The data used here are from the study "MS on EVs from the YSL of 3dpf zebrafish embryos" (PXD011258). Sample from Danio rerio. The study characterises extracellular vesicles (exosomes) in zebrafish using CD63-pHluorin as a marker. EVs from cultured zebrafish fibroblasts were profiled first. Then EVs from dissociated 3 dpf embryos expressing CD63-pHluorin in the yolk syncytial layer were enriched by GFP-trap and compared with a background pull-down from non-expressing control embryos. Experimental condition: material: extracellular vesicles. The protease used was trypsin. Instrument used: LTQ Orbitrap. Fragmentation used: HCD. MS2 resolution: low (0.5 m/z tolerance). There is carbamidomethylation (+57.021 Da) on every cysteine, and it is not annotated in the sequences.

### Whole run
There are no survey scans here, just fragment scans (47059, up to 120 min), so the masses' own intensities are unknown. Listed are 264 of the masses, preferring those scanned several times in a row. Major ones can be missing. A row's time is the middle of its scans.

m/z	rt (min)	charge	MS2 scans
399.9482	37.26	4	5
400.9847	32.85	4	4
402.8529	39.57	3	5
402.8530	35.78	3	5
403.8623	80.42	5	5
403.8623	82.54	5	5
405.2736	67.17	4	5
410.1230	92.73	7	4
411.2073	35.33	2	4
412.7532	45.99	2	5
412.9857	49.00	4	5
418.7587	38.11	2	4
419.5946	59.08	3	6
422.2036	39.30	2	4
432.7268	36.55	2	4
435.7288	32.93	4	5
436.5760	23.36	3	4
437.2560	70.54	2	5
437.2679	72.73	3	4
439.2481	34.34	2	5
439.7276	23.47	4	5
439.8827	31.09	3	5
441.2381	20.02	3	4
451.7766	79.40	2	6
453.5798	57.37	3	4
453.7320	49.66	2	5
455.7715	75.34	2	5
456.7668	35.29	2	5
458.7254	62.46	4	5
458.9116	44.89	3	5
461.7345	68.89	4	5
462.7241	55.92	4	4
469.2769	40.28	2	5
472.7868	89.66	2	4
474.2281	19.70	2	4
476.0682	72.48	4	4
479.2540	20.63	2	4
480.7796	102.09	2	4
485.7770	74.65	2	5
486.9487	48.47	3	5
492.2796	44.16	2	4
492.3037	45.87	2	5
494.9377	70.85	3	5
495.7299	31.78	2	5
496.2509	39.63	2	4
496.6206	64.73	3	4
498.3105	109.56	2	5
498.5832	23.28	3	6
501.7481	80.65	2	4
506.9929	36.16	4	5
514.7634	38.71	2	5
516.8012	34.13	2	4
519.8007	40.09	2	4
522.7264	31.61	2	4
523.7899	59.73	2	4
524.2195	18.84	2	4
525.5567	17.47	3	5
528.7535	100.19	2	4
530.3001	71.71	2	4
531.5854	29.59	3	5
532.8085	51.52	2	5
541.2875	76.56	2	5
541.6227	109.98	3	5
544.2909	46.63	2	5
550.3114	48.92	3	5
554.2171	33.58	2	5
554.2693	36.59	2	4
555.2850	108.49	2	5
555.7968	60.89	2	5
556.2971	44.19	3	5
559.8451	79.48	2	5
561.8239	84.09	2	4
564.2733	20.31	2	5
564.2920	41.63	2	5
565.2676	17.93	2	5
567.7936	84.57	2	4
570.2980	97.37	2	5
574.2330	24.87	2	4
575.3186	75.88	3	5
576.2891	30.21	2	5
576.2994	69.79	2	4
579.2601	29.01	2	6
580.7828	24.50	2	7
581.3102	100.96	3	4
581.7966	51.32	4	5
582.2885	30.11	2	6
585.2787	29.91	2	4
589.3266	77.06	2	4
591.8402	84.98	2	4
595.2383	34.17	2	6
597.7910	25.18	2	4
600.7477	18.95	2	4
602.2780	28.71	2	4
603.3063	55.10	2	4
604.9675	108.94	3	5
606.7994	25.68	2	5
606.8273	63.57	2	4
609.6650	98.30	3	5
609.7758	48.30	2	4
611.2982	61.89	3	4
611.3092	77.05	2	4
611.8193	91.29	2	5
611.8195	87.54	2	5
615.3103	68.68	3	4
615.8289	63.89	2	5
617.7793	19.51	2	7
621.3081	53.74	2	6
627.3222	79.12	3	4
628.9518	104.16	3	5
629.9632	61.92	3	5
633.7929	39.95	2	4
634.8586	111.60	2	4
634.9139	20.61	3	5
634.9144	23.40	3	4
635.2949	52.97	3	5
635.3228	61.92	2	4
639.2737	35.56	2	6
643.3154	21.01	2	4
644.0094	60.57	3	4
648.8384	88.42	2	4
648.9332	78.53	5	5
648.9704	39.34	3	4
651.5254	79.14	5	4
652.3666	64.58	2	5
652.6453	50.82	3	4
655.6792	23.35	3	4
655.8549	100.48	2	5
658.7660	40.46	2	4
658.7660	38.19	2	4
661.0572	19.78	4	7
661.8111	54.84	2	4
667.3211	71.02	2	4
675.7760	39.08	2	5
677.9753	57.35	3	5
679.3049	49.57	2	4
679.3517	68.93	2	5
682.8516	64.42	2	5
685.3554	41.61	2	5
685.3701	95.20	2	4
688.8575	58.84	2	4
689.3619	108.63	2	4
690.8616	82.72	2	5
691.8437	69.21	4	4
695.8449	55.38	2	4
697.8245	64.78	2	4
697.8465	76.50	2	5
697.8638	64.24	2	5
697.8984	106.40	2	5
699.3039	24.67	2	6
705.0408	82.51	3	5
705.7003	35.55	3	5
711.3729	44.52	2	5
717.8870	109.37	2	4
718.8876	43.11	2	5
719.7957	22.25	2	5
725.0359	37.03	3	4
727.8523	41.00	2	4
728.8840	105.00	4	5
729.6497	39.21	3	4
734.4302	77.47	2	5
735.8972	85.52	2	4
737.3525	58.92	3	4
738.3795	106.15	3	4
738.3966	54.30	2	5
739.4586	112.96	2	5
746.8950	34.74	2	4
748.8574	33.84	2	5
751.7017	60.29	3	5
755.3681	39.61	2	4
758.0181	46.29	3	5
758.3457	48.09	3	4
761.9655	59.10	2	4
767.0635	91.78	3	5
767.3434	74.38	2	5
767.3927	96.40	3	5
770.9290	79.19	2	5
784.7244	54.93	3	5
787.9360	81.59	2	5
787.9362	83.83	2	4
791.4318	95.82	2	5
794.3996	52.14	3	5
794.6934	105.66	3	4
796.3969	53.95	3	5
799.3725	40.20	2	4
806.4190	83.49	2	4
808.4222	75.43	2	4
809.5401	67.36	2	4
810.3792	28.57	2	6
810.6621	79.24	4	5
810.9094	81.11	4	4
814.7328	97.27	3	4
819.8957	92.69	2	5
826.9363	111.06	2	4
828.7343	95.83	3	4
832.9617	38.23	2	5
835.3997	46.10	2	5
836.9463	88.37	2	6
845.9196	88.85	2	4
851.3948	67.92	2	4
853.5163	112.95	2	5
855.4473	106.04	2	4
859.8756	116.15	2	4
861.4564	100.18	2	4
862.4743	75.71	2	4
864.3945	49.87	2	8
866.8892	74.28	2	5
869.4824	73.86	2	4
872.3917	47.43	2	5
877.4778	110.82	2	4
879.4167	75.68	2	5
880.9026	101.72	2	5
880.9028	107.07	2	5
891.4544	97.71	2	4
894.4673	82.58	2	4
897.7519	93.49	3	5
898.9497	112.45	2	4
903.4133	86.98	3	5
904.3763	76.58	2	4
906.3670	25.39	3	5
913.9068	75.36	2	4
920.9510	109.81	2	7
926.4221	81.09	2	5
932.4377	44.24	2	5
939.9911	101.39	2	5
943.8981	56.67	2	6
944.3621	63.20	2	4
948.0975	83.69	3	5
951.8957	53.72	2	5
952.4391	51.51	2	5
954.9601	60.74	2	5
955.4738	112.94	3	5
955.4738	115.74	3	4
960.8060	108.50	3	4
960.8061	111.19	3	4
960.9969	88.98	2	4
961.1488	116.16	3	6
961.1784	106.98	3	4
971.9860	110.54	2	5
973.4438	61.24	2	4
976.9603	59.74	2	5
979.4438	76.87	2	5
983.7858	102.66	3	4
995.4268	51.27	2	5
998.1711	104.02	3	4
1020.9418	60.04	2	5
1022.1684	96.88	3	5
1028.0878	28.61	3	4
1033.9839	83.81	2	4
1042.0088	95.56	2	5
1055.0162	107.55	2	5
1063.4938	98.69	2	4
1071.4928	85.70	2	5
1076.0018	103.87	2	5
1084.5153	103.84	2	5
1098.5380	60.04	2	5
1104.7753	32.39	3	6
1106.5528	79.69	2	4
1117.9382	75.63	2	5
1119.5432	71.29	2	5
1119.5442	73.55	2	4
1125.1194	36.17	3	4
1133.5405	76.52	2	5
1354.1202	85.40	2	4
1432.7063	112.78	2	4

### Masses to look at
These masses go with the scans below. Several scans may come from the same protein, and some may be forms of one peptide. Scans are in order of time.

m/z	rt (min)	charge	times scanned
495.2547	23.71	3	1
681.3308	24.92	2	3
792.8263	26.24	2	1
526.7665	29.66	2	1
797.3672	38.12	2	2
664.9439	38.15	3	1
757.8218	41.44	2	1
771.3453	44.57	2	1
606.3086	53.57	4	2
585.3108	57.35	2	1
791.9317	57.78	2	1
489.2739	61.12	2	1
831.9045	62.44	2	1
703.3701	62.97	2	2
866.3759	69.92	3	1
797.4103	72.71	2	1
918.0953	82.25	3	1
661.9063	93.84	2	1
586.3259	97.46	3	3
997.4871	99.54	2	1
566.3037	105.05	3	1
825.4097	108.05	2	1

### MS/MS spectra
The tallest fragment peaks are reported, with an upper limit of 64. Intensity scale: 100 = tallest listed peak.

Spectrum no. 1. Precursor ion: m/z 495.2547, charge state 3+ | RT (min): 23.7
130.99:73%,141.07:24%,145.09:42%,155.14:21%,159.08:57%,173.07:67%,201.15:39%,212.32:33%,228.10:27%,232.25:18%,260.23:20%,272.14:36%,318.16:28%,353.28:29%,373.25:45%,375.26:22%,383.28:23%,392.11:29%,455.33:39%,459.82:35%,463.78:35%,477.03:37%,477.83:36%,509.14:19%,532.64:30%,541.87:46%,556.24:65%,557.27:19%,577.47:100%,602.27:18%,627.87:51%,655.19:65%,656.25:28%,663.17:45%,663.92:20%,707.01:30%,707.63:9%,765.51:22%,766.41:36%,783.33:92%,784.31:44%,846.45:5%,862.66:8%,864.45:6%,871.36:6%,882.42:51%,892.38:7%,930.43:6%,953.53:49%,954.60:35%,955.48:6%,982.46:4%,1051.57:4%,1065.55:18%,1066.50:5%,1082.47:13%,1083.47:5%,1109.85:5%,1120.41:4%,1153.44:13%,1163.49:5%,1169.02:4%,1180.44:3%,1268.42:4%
Interpreted peaks:
y3 +NGK 318.16
y4 +H 455.33
y4++ 228.10
y5 +T 556.24
y6 +V 655.19
y7 +Q 783.33
y7++ 392.11
y8 +V 882.42
y9 +A 953.53
y9++ 477.03
y10 +E 1082.47
y10++ 541.87
y11 +A 1153.44
y11++ 577.47
y12++ +T 627.87
y13++ +A 663.17
y14++ +S 707.01
b2 +AS 159.08
b7 602.27
y7-H2O++ 383.28
y8-H2O 864.45
y10-NH3 1065.55
b2-H2O 141.07
a2 130.99
y5 isotope 557.27
y6 isotope 656.25
y7 isotope 784.31
y9 isotope 954.60
y10-NH3 isotope 1066.50
y10 isotope 1083.47
Peptide candidates: {"ASATAEAVQVTHNGK": 0.99}
From: Fibroblast activation protein, alpha (fap, B0R1C4)

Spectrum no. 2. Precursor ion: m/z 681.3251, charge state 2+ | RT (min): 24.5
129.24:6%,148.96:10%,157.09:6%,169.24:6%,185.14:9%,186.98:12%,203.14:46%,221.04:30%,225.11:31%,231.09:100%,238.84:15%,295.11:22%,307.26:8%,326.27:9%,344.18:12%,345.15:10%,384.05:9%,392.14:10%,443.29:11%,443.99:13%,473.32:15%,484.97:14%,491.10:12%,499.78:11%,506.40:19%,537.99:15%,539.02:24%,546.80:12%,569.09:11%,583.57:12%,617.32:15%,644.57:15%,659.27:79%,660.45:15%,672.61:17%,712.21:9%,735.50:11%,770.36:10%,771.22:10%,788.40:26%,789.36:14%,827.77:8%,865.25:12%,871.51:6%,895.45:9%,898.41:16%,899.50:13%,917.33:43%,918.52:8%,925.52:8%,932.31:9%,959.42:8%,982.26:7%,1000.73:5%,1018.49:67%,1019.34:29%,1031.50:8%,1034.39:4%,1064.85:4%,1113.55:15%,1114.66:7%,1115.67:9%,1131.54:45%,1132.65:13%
Interpreted peaks:
y4 491.10
y6 +PA 659.27
y7 +E 788.40
y8 +E 917.33
y9 +T 1018.49
y10 +L 1131.54
b2 +TE 231.09
b3 +L 344.18
b8 871.51
y1-H2O 129.24
y7-H2O 770.36
y10-H2O 1113.55
a2 203.14
p-H2O++ 672.61
y6 isotope 660.45
y7 isotope 789.36
y8 isotope 918.52
y9 isotope 1019.34
y10-H2O isotope 1114.66
y10 isotope 1132.65
Peptide candidates: {"TELTEEPAEQSK": 0.99}
From: Aspartyl/asparaginyl beta-hydroxylase isoform X3 (unm_hu7910, A0A2R8QJF6)

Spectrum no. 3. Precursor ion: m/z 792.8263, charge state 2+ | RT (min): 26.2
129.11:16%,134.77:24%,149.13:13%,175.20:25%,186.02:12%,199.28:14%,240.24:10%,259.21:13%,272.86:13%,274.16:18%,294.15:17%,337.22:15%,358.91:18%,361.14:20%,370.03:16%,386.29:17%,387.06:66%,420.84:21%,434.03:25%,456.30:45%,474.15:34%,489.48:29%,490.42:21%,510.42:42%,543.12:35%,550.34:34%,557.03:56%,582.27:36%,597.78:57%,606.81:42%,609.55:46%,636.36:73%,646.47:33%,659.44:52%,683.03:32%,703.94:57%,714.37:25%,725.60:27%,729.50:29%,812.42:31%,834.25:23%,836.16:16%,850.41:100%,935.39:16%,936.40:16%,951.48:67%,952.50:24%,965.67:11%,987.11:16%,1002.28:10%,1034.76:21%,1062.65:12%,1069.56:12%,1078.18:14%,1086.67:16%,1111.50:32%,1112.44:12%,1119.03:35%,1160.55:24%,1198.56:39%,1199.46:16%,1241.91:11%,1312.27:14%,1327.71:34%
Interpreted peaks:
y1 +R 175.20
y2 +V 274.16
y7 850.41
y8 +T 951.48
y9 +C 1111.50
y10 +S 1198.56
y11 +E 1327.71
b3 +CPE 387.06
b4 +S 474.15
b2-H2O 240.24
y4-H2O or b4-H2O 456.30
y8 isotope 952.50
y9 isotope 1112.44
y10 isotope 1199.46
Peptide candidates: {"CPESCTCSETVVR": 0.99}
From: Slit homolog 3 protein isoform X1 (slit3, A0AC58H752)

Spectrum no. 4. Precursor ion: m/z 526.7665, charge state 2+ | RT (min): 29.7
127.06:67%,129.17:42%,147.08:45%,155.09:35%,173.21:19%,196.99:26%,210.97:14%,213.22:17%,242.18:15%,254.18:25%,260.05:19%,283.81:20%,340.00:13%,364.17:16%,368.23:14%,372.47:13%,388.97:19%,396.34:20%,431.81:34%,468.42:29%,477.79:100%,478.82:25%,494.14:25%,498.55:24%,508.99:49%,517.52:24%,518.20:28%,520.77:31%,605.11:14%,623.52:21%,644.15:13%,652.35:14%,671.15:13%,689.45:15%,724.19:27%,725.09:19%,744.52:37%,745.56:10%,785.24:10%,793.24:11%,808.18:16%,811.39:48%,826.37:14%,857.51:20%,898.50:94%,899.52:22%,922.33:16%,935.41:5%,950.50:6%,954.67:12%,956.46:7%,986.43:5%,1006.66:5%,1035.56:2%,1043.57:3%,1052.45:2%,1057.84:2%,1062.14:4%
Interpreted peaks:
y1 +K 147.08
y2 +I 260.05
y4 +AY 494.14
y5 +E 623.52
y6 +T 724.19
y7 +S 811.39
y8 +S 898.50
y9++ +P 498.55
b2 +GP 155.09
b8 793.24
y1-H2O 129.17
a2 127.06
b3 or y2-H2O 242.18
y8 isotope 899.52
Peptide candidates: {"GPSSTEAYIK": 0.99}
From: Phosphoinositide phospholipase C (plcd1a, A7MD68)

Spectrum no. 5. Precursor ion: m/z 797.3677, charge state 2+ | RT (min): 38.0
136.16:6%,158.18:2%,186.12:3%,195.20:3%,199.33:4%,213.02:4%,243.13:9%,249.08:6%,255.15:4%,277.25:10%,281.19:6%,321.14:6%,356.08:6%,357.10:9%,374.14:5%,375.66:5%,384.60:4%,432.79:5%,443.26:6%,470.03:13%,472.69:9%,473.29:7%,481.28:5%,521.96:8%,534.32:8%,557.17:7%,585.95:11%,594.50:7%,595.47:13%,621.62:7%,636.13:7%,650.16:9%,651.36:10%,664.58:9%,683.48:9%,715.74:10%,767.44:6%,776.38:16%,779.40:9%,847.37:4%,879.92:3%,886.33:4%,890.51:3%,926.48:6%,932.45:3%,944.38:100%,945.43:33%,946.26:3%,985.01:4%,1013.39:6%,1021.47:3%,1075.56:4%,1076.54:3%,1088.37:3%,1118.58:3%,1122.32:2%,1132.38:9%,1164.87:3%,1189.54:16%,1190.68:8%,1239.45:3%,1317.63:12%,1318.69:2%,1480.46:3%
Interpreted peaks:
y3 +QAR 374.14
y8 776.38
y10 +PA 944.38
y10++ 472.69
y13 +GGM 1189.54
y13++ 595.47
y14 +Q 1317.63
b2 +LY 277.25
b6 650.16
b10 932.45
y1-NH3 158.18
y3-H2O 356.08
y3-NH3 357.10
y10-H2O 926.48
a2 249.08
y12 or b12-NH3 1132.38
Imm-Y 136.16
y10 isotope 945.43
y13 isotope 1190.68
y14 isotope 1318.69
Peptide candidates: {"LYQGGMPAGGCGAQAR": 0.99}
From: Heat shock cognate 71 kDa protein (hsp70.3, Q6PH56)

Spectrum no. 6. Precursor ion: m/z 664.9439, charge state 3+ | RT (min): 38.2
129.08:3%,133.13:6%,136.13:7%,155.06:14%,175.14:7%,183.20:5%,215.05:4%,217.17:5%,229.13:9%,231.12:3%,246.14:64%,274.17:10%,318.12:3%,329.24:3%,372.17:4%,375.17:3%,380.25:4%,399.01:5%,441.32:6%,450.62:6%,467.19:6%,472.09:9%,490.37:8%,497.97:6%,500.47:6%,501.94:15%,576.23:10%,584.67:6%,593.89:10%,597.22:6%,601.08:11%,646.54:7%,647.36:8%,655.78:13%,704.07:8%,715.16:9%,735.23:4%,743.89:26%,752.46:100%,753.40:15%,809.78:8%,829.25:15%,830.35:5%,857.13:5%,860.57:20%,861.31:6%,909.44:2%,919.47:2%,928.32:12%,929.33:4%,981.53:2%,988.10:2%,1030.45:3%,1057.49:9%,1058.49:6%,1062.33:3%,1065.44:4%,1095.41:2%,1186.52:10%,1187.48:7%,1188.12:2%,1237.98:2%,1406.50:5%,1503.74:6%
Interpreted peaks:
y1 +R 175.14
y3 +HE 441.32
y4 +C 601.08
y5 +N 715.16
y6 +N 829.25
y7 +V 928.32
y8 +E 1057.49
y9 +E 1186.52
y9++ 593.89
y11 +GY 1406.50
y11++ 704.07
y12 +P 1503.74
y12++ 752.46
y12+++ 501.94
y13++ +D 809.78
y14++ +T 860.57
b2 +CI 274.17
b3 +T 375.17
b4 +D 490.37
b9 1065.44
b4-H2O 472.09
a1 133.13
a2 246.14
Imm-Y 136.13
y6 isotope 830.35
y7 isotope 929.33
y8 isotope 1058.49
y9 isotope 1187.48
Peptide candidates: {"CITDPGYEEVNNCHER": 0.99}
From: Pre-mRNA-splicing factor SYF1 (xab2, Q1LY92)

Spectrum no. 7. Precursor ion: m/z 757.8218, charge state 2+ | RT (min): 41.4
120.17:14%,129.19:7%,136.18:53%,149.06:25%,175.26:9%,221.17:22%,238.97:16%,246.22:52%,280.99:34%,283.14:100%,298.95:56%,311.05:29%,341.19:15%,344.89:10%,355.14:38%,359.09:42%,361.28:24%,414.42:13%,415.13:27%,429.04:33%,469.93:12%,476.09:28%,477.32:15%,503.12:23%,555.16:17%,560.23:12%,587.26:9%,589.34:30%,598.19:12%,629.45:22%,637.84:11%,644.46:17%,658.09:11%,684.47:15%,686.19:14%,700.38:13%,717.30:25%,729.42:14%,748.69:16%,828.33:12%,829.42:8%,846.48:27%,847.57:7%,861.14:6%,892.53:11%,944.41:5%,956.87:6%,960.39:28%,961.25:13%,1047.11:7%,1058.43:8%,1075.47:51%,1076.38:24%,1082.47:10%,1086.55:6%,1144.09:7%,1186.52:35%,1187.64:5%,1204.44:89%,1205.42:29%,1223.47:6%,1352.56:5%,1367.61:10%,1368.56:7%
Interpreted peaks:
y1 +R 175.26
y2 +A 246.22
y3 +D 361.28
y4 +D 476.09
y5 +I 589.34
y6 +Q 717.30
y6++ 359.09
y7 +E 846.48
y8 +N 960.39
y9 +D 1075.47
y10 +E 1204.44
y11 +Y 1367.61
y11++ 684.47
b2 +FY 311.05
b4 +ED 555.16
y6-NH3 700.38
y7-H2O 828.33
y9-NH3 1058.43
a2 283.14
p-H2O++ 748.69
Imm-Y 136.18
y7 isotope 847.57
y8 isotope 961.25
y9 isotope 1076.38
y10 isotope 1205.42
y11 isotope 1368.56
Peptide candidates: {"FYEDNEQIDDAR": 0.99}
From: Pre-mRNA-splicing factor SYF1 (xab2, Q1LY92)

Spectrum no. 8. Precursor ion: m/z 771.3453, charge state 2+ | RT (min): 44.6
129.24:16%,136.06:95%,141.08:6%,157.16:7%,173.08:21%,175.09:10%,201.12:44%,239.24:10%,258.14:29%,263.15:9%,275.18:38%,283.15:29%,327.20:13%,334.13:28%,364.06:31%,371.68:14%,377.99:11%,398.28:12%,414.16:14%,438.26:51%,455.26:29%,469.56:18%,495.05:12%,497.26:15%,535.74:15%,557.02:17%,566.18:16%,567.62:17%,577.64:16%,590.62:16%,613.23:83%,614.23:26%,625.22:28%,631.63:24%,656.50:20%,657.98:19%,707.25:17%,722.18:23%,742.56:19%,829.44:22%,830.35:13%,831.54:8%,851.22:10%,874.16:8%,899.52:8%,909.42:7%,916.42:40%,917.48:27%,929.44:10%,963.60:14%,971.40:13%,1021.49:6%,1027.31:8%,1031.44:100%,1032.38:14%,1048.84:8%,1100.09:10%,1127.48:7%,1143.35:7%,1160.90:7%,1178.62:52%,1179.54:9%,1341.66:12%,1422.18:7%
Interpreted peaks:
y1 +R 175.09
y5 613.23
y6 +E 742.56
y6++ 371.68
y7 +S 829.44
y8 +S 916.42
y9 +D 1031.44
y10 +F 1178.62
y11 +Y 1341.66
b2 +AE 201.12
b3 +Y 364.06
b8 929.44
y1-H2O 157.16
y8-NH3 899.52
a2 173.08
Imm-Y 136.06
y5 isotope 614.23
y7 isotope 830.35
y8 isotope 917.48
y9 isotope 1032.38
y10 isotope 1179.54
Peptide candidates: {"AEYFDSSEPVQNR": 0.99}
From: Pre-mRNA-splicing factor SYF1 (xab2, Q1LY92)

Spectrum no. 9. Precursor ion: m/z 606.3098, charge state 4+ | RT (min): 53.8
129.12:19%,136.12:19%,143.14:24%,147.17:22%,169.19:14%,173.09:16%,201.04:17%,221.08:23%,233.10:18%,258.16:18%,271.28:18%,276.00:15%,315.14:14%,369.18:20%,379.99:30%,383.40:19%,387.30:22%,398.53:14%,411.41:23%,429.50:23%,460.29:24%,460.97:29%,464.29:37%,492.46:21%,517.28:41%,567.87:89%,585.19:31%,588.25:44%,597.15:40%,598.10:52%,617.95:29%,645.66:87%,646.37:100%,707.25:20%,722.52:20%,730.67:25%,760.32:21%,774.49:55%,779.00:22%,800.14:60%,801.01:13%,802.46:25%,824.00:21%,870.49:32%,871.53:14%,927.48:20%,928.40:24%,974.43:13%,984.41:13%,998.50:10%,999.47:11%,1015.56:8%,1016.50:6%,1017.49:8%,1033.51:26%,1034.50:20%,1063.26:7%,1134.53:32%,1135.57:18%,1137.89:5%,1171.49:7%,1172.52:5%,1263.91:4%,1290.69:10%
Interpreted peaks: no assignments
Peptide candidates: unknown

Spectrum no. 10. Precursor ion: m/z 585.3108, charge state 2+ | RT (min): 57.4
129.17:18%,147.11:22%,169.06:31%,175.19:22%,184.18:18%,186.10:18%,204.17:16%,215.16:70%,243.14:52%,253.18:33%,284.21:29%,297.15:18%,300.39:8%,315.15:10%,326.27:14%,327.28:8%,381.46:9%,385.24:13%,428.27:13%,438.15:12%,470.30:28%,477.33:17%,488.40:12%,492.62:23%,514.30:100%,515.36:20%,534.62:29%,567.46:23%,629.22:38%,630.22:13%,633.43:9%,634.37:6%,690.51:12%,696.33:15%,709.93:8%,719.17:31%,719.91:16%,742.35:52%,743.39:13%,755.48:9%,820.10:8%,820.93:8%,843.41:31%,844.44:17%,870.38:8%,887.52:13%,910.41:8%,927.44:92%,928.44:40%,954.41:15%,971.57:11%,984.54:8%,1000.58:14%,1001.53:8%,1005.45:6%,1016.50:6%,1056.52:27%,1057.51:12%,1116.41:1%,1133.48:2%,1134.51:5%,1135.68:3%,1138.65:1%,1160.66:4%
Interpreted peaks:
y1 +R 175.19
y4 +PLE 514.30
y5 +D 629.22
y5++ 315.15
y6 +I 742.35
y7 +Q 870.38
y8 +G 927.44
y9 +E 1056.52
b2 +IE 243.14
b4 +GQ 428.27
y8-NH3 910.41
a2 215.16
y4 isotope 515.36
y5 isotope 630.22
y6 isotope 743.39
y8 isotope 928.44
y9 isotope 1057.51
Peptide candidates: {"IEGQIDPLER": 0.99}
From: DNA repair protein RAD50 (rad50, A0A8N7UW22)

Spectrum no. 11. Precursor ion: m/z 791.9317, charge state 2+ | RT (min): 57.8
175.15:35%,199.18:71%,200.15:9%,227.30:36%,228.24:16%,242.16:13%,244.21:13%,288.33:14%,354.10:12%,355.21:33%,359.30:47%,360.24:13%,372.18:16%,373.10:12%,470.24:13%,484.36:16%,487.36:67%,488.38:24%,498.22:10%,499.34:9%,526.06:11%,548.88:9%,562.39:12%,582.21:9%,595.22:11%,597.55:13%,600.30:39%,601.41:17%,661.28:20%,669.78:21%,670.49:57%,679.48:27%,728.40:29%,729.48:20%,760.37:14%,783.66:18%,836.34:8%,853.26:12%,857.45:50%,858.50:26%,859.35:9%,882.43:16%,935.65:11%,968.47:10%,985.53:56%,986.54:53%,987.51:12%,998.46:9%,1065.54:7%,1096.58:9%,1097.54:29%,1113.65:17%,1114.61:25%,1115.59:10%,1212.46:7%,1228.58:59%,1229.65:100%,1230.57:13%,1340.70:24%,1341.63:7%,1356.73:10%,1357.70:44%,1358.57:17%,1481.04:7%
Interpreted peaks:
y1 +R 175.15
y2 +L 288.33
y3 +A 359.30
y4 +Q 487.36
y5 +I 600.30
y6 +Q 728.40
y7 +E 857.45
y8 +Q 985.53
y9 +Q 1113.65
y10 +D 1228.58
y11 +Q 1356.73
b2 +LI 227.30
b3 +Q 355.21
b4 +D 470.24
b9 1096.58
y8-NH3 968.47
y8-H2O++ 484.36
a2 199.18
y3 isotope 360.24
y4 isotope 488.38
y5 isotope 601.41
y7 isotope 858.50
Peptide candidates: {"LIQDQQEQIQALR": 0.99}
From: DNA repair protein RAD50 (rad50, A0A8N7UW22)

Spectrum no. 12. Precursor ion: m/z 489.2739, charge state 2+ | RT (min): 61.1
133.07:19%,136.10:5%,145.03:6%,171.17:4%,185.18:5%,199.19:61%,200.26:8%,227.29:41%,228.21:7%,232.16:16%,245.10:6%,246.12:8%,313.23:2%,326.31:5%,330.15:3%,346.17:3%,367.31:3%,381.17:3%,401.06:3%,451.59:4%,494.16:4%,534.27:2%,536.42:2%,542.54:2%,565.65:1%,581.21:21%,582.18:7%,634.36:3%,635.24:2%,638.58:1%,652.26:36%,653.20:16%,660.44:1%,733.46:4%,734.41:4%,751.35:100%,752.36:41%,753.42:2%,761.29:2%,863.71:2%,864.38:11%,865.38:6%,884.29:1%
Interpreted peaks:
y2 +GR 232.16
y4 +FD 494.16
y5 +S 581.21
y6 +A 652.26
y7 +V 751.35
y8 +I 864.38
b2 +II 227.29
b3 +V 326.31
y3-NH3 330.15
y6-H2O 634.36
y7-H2O 733.46
y7-NH3 734.41
a2 199.19
y5 isotope 582.18
y6 isotope 653.20
y7 isotope 752.36
y8 isotope 865.38
Peptide candidates: {"IIVASFDGR": 0.99}
From: Fibroblast activation protein, alpha (fap, B0R1C4)

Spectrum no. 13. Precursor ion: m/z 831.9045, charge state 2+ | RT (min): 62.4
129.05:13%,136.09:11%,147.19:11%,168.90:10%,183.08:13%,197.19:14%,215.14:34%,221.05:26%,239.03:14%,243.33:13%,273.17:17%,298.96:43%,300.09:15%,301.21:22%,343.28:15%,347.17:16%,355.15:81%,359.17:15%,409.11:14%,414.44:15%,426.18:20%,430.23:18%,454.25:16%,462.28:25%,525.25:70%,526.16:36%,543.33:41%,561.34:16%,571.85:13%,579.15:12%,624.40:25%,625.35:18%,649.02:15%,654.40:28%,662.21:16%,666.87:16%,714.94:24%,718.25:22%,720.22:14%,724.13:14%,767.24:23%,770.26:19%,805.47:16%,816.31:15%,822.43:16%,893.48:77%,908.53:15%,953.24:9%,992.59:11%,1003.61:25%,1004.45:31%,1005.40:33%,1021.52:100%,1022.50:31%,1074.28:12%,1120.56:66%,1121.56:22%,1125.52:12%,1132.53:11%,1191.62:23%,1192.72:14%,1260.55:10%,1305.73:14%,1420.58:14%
Interpreted peaks:
y1 +K 147.19
y3 +SL 347.17
y4 +D 462.28
y5 +V 561.34
y7 +CT 822.43
y8 +A 893.48
y9 +Q 1021.52
y10 +V 1120.56
y11 +A 1191.62
y12 +N 1305.73
y13 +D 1420.58
b5 543.33
b7 +VQ 770.26
y1-H2O 129.05
y9-NH3 1004.45
b4-H2O 454.25
b5-H2O 525.25
b6-H2O 624.40
a2 215.14
y9 isotope 1022.50
y10 isotope 1121.56
y11 isotope 1192.72
Peptide candidates: {"ELDNAVQACTVDSLK": 0.99}
From: DNA repair protein RAD50 (rad50, A0A8N7UW22)

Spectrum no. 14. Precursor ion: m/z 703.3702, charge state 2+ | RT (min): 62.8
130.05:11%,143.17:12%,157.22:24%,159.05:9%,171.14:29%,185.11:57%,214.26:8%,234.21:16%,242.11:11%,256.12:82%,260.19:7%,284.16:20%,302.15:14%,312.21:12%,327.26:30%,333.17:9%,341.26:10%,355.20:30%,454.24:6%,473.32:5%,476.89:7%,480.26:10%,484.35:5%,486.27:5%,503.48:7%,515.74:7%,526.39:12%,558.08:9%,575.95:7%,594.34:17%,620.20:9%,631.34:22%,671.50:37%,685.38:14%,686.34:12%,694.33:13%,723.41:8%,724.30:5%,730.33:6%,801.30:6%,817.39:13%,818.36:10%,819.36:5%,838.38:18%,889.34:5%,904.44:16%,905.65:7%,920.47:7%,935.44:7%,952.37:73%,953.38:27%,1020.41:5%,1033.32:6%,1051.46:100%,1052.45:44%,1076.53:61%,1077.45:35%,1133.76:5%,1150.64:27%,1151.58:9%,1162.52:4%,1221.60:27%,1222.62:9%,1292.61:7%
Interpreted peaks:
y2 +SK 234.21
y3 +V 333.17
y4 +F 480.26
y5 +N 594.34
y6 +E 723.41
y7 +D 838.38
y8 +N 952.37
y8++ 476.89
y9 +V 1051.46
y9++ 526.39
y10 +V 1150.64
y10++ 575.95
y11 +A 1221.60
y12 +A 1292.61
b2 +LA 185.11
b3 +A 256.12
b4 +V 355.20
b5 +V 454.24
y1-NH3 130.05
y8-NH3 935.44
a2 157.22
a4 327.26
p-H2O++ 694.33
y8 isotope 953.38
y9 isotope 1052.45
y10 isotope 1151.58
y11 isotope 1222.62
Peptide candidates: {"LAAVVNDENFVSK": 0.99}
From: Pre-mRNA-splicing factor SYF1 (xab2, Q1LY92)

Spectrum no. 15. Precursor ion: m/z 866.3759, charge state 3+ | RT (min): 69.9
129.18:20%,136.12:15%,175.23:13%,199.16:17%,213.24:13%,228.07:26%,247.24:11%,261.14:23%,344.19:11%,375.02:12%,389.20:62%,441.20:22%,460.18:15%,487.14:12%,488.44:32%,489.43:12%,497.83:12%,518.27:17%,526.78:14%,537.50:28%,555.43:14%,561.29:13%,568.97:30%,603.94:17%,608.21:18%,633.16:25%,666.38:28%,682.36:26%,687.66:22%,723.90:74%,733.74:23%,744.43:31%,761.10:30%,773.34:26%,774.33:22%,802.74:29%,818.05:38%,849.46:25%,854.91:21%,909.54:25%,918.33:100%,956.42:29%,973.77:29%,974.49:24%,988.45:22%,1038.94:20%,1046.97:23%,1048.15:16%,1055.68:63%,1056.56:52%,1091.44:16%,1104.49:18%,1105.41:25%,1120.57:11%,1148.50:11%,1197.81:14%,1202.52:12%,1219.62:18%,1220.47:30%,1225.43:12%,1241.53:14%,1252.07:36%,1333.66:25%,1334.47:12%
Interpreted peaks:
y1 +R 175.23
y5 682.36
y8 +DMY 1091.44
y9 +Q 1219.62
y15++ 918.33
y17++ +FQ 1055.68
y18++ +V 1105.41
b2 +ME 261.14
b3 +Q 389.20
b4 +V 488.44
b10++ 568.97
b11++ +Q 633.16
y9-NH3 1202.52
Imm-Y 136.12
b4 isotope 489.43
Peptide candidates: {"MEQVFQGSDDQLQDMYQNHQR": 0.90}
From: DNA repair protein RAD50 (rad50, A0A8N7UW22)

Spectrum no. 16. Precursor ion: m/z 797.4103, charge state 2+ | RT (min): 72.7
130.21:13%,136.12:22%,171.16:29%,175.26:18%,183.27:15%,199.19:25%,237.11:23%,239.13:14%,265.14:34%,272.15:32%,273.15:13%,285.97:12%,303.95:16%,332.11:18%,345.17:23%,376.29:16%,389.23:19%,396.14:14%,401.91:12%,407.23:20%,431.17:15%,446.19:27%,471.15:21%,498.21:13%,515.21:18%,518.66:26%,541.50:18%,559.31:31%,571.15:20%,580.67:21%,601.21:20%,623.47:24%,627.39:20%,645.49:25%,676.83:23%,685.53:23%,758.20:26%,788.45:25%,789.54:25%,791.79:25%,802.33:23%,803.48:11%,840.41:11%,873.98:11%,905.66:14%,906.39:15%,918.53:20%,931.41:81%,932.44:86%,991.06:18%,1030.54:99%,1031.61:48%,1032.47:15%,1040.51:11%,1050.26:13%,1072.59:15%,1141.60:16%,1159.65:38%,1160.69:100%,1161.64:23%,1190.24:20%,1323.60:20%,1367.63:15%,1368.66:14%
Interpreted peaks:
y3 +AVR 345.17
y4 +T 446.19
y5 +I 559.31
y7 +DQ 802.33
y7++ 401.91
y8 +E 931.41
y9 +V 1030.54
y10 +E 1159.65
b2 +LG 171.16
b3 +T 272.15
a4 407.23
p-H2O++ 788.45
Imm-Y 136.12
y7 isotope 803.48
y9 isotope 1031.61
Peptide candidates: {"LGTYEVEDQITAVR": 0.99}
From: Fibroblast activation protein, alpha (fap, B0R1C4)

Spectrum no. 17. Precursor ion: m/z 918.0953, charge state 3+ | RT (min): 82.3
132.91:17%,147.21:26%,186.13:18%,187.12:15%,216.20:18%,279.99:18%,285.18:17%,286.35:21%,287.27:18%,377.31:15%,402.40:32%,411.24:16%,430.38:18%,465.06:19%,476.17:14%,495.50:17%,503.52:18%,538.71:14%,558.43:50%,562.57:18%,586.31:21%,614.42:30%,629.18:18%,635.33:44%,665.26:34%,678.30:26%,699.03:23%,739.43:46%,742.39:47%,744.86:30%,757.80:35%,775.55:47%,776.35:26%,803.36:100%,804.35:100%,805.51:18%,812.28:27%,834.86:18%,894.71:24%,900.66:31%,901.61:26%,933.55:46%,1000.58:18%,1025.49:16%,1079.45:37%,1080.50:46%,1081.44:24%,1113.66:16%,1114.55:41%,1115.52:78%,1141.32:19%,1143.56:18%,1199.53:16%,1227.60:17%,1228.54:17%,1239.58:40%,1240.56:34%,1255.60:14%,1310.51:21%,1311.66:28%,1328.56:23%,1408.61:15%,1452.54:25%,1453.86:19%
Interpreted peaks:
y1 +K 147.21
y5 635.33
y7 +PA 803.36
y7++ 402.40
y9 +FE 1079.45
y10 +C 1239.58
y11 +A 1310.51
y23+++ 894.71
b5 629.18
b6 +L 742.39
b8++ +SV 465.06
b10 +AD 1114.55
b11 +I 1227.60
b11++ 614.42
b12 +T 1328.56
b12++ 665.26
b14++ +NA 757.80
b12-NH3 1311.66
y10 isotope 1240.56
Peptide candidates: {"AYHEQLSVADITNACFEPANQM[+15.9949]VK": 0.55, "AYHEQLSVADITNACFEPSNQMVK": 0.20}
From: a variant or close relative of Tubulin alpha chain (tuba1a, Q6NWK7), if the peptide is right

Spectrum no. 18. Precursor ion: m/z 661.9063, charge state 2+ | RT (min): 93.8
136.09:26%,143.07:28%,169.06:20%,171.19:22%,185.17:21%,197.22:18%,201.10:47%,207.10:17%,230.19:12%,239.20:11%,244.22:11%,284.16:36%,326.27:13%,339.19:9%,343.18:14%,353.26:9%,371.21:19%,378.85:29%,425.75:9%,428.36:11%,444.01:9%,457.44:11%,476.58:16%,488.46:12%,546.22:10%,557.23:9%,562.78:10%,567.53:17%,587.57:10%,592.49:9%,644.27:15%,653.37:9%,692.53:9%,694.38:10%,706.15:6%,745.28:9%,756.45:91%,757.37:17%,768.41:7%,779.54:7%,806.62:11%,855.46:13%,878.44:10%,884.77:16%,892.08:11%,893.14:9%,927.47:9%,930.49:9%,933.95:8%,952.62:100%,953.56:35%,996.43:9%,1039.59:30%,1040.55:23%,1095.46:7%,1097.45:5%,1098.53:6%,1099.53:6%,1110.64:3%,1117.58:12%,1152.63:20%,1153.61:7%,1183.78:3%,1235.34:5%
Interpreted peaks:
y8 756.45
y8++ 378.85
y9 +V 855.46
y9++ 428.36
y10 +P 952.62
y11 +S 1039.59
y12 +L 1152.63
b2 +GI 171.19
b3 +L 284.16
b4 +S 371.21
b6 +PV 567.53
b4-H2O 353.26
a2 143.07
a4 343.18
y8 isotope 757.37
y10 isotope 953.56
y11 isotope 1040.55
y12 isotope 1153.61
Peptide candidates: {"GILSPVPAVSAAIK": 0.90}
From: U3 small nucleolar RNA-associated protein 6 homolog (utp6, A9JTC5)

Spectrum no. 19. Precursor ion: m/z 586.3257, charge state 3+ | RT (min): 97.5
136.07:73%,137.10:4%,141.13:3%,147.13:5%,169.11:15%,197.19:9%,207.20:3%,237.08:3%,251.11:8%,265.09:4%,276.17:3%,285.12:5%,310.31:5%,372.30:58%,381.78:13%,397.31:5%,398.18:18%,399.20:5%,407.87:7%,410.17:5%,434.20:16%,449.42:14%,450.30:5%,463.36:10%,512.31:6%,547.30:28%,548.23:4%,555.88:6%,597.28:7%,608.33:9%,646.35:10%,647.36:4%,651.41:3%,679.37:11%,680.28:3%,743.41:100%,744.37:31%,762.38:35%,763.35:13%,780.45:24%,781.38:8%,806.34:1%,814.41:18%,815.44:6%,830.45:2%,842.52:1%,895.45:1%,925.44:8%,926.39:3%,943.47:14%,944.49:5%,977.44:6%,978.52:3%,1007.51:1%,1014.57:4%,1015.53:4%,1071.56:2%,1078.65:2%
Interpreted peaks:
y1 +K 147.13
y2 +E 276.17
y4 +SA 434.20
y5 +I 547.30
y6 +V 646.35
y7 +P 743.41
y7++ 372.30
y8 +A 814.41
y8++ 407.87
y9 +Y 977.44
y10 +T 1078.65
b2 +IH 251.11
b3 +F 398.18
b5 +PL 608.33
b6 +A 679.37
b7 +T 780.45
b8 +Y 943.47
b9 +A 1014.57
b7-H2O 762.38
b7-H2O++ 381.78
b8-H2O 925.44
b8-H2O++ 463.36
a6 651.41
Imm-Y 136.07
b3 isotope 399.20
y5 isotope 548.23
y6 isotope 647.36
y7 isotope 744.37
b7-H2O isotope 763.35
b7 isotope 781.38
y8 isotope 815.44
b8-H2O isotope 926.39
b8 isotope 944.49
y9 isotope 978.52
Peptide candidates: {"IHFPLATYAPVISAEK": 0.99}
From: Tubulin alpha chain (tuba1a, Q6NWK7)

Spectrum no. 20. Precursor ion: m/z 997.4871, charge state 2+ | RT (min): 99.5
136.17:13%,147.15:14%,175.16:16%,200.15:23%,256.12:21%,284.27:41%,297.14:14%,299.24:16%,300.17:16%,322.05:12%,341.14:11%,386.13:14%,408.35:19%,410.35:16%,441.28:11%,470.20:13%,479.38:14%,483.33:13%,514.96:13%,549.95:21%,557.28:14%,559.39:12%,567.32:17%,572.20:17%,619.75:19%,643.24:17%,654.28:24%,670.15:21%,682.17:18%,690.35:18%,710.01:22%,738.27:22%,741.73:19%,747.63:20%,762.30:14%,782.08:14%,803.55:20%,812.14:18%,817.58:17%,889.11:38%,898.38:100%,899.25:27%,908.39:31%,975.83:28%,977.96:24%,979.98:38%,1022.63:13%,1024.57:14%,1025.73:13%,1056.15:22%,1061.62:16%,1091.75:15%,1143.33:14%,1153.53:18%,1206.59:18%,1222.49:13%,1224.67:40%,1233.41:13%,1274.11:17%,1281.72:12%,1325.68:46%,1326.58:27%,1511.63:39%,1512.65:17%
Interpreted peaks:
y1 +K 147.15
y9 1024.57
y10 +E 1153.53
y11 +A 1224.67
y12 +T 1325.68
y13 +W 1511.63
y15++ +PW 898.38
b2 +AQ 200.15
b3 +P 297.14
b4 +W 483.33
y11-H2O 1206.59
y15-H2O++ 889.11
Imm-Y 136.17
y12 isotope 1326.58
y13 isotope 1512.65
Peptide candidates: {"AQPWWTAEQTGYTDLVK": 0.99}
From: Aspartyl/asparaginyl beta-hydroxylase isoform X3 (unm_hu7910, A0A2R8QJF6)

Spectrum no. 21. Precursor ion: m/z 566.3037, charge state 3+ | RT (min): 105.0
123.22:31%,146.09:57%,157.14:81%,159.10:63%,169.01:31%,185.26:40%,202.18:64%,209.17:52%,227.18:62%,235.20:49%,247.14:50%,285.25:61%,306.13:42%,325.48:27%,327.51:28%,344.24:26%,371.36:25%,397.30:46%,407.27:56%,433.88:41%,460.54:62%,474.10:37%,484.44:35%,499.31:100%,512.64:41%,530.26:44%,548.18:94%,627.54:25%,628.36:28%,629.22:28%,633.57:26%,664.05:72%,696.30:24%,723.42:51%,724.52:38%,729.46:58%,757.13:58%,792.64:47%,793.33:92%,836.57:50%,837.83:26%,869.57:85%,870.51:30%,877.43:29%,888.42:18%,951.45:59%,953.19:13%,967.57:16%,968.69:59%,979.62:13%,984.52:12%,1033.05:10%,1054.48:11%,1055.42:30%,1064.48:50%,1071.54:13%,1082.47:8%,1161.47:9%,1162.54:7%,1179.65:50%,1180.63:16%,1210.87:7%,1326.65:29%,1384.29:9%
Interpreted peaks:
y3 +PYK 407.27
y6 +STK 723.42
y7 +L 836.57
y8 +D 951.45
y9 +L 1064.48
y10 +D 1179.65
y11 +F 1326.65
y11++ 664.05
y12++ +W 757.13
y13++ +A 792.64
b2 +LA 185.26
b3 +W 371.36
a2 157.14
Imm-W 159.10
y10 isotope 1180.63
Peptide candidates: {"LAWFDLDLSTKPYK": 0.99}
From: Ribosome biogenesis protein bop1 (bop1, A0JMQ0)

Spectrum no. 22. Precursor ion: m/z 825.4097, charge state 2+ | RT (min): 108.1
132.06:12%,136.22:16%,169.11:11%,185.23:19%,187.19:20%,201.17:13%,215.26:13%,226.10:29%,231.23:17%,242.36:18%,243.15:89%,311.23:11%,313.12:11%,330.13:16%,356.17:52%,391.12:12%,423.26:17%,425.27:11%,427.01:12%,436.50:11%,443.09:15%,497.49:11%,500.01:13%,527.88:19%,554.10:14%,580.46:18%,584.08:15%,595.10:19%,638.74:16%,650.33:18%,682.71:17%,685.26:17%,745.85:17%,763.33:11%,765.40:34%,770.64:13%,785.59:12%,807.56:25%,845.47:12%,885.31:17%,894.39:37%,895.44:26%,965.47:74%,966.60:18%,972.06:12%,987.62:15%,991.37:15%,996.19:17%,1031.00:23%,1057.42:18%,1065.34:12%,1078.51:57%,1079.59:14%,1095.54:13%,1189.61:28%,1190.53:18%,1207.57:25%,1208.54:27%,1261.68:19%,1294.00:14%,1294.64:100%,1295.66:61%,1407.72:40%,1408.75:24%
Interpreted peaks:
y6 650.33
y7 +D 765.40
y8 +E 894.39
y9 +A 965.47
y10 +I 1078.51
y11 +E 1207.57
y12 +S 1294.64
y13 +I 1407.72
b2 +NQ 243.15
b3 +I 356.17
b4 +S 443.09
b6 +EI 685.26
b8 +AE 885.31
y11-H2O 1189.61
b2-NH3 226.10
b4-H2O 425.27
y8 isotope 895.44
y9 isotope 966.60
y10 isotope 1079.59
y11-H2O isotope 1190.53
y12 isotope 1295.66
y13 isotope 1408.75
Peptide candidates: {"NQISEIAEDAFSGLR": 0.99}
From: Slit homolog 3 protein isoform X1 (slit3, A0AC58H752)

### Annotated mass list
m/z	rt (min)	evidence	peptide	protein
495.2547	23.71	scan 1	ASATAEAVQVTHNGK	fap
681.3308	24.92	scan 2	TELTEEPAEQSK	Aspartyl/asparaginyl beta-hydroxylase isoform X3 (A0A2R8QJF6)
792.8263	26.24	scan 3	CPESCTCSETVVR	slit3
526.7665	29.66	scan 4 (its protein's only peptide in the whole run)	GPSSTEAYIK	plcd1a (rests on one peptide)
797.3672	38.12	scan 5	LYQGGMPAGGCGAQAR	hsp70.3
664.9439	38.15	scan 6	CITDPGYEEVNNCHER	xab2
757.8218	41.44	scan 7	FYEDNEQIDDAR	xab2
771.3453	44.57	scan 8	AEYFDSSEPVQNR	xab2
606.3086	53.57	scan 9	unknown	-
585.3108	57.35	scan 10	IEGQIDPLER	rad50
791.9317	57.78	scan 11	LIQDQQEQIQALR	rad50
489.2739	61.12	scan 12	IIVASFDGR	fap
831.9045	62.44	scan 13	ELDNAVQACTVDSLK	rad50
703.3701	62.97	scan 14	LAAVVNDENFVSK	xab2
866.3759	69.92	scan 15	MEQVFQGSDDQLQDMYQNHQR	rad50
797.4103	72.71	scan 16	LGTYEVEDQITAVR	fap
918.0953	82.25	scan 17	AYHEQLSVADITNACFEPANQM[+15.9949]VK (uncertain)	a variant or close relative of tuba1a, if the peptide is right
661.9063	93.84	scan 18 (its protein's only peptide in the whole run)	GILSPVPAVSAAIK	utp6 (rests on one peptide)
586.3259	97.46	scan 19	IHFPLATYAPVISAEK	tuba1a
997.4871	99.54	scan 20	AQPWWTAEQTGYTDLVK	Aspartyl/asparaginyl beta-hydroxylase isoform X3 (A0A2R8QJF6)
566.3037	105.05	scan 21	LAWFDLDLSTKPYK	bop1
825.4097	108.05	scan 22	NQISEIAEDAFSGLR	slit3

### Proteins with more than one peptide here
- Scans 1, 12 and 16: 3 peptides of Fibroblast activation protein, alpha (fap, B0R1C4). These scans cover residues 171-185, 559-567 and 584-597 of its 750 residues.
- Scans 2 and 20: 2 peptides of Aspartyl/asparaginyl beta-hydroxylase isoform X3 (unm_hu7910, A0A2R8QJF6). These scans cover residues 152-163 and 414-430 of its 600 residues.
- Scans 3 and 22: 2 peptides of Slit homolog 3 protein isoform X1 (slit3, A0AC58H752). These scans cover residues 333-347 and 718-730 of its 1526 residues.
- Scans 6, 7, 8 and 14: 4 peptides of Pre-mRNA-splicing factor SYF1 (xab2, Q1LY92). These scans cover residues 81-96, 195-207, 399-410 and 462-474 of its 851 residues.
- Scans 10, 11, 13 and 15: 4 peptides of DNA repair protein RAD50 (rad50, A0A8N7UW22). These scans cover residues 244-253, 293-313, 487-501 and 852-864 of its 1312 residues.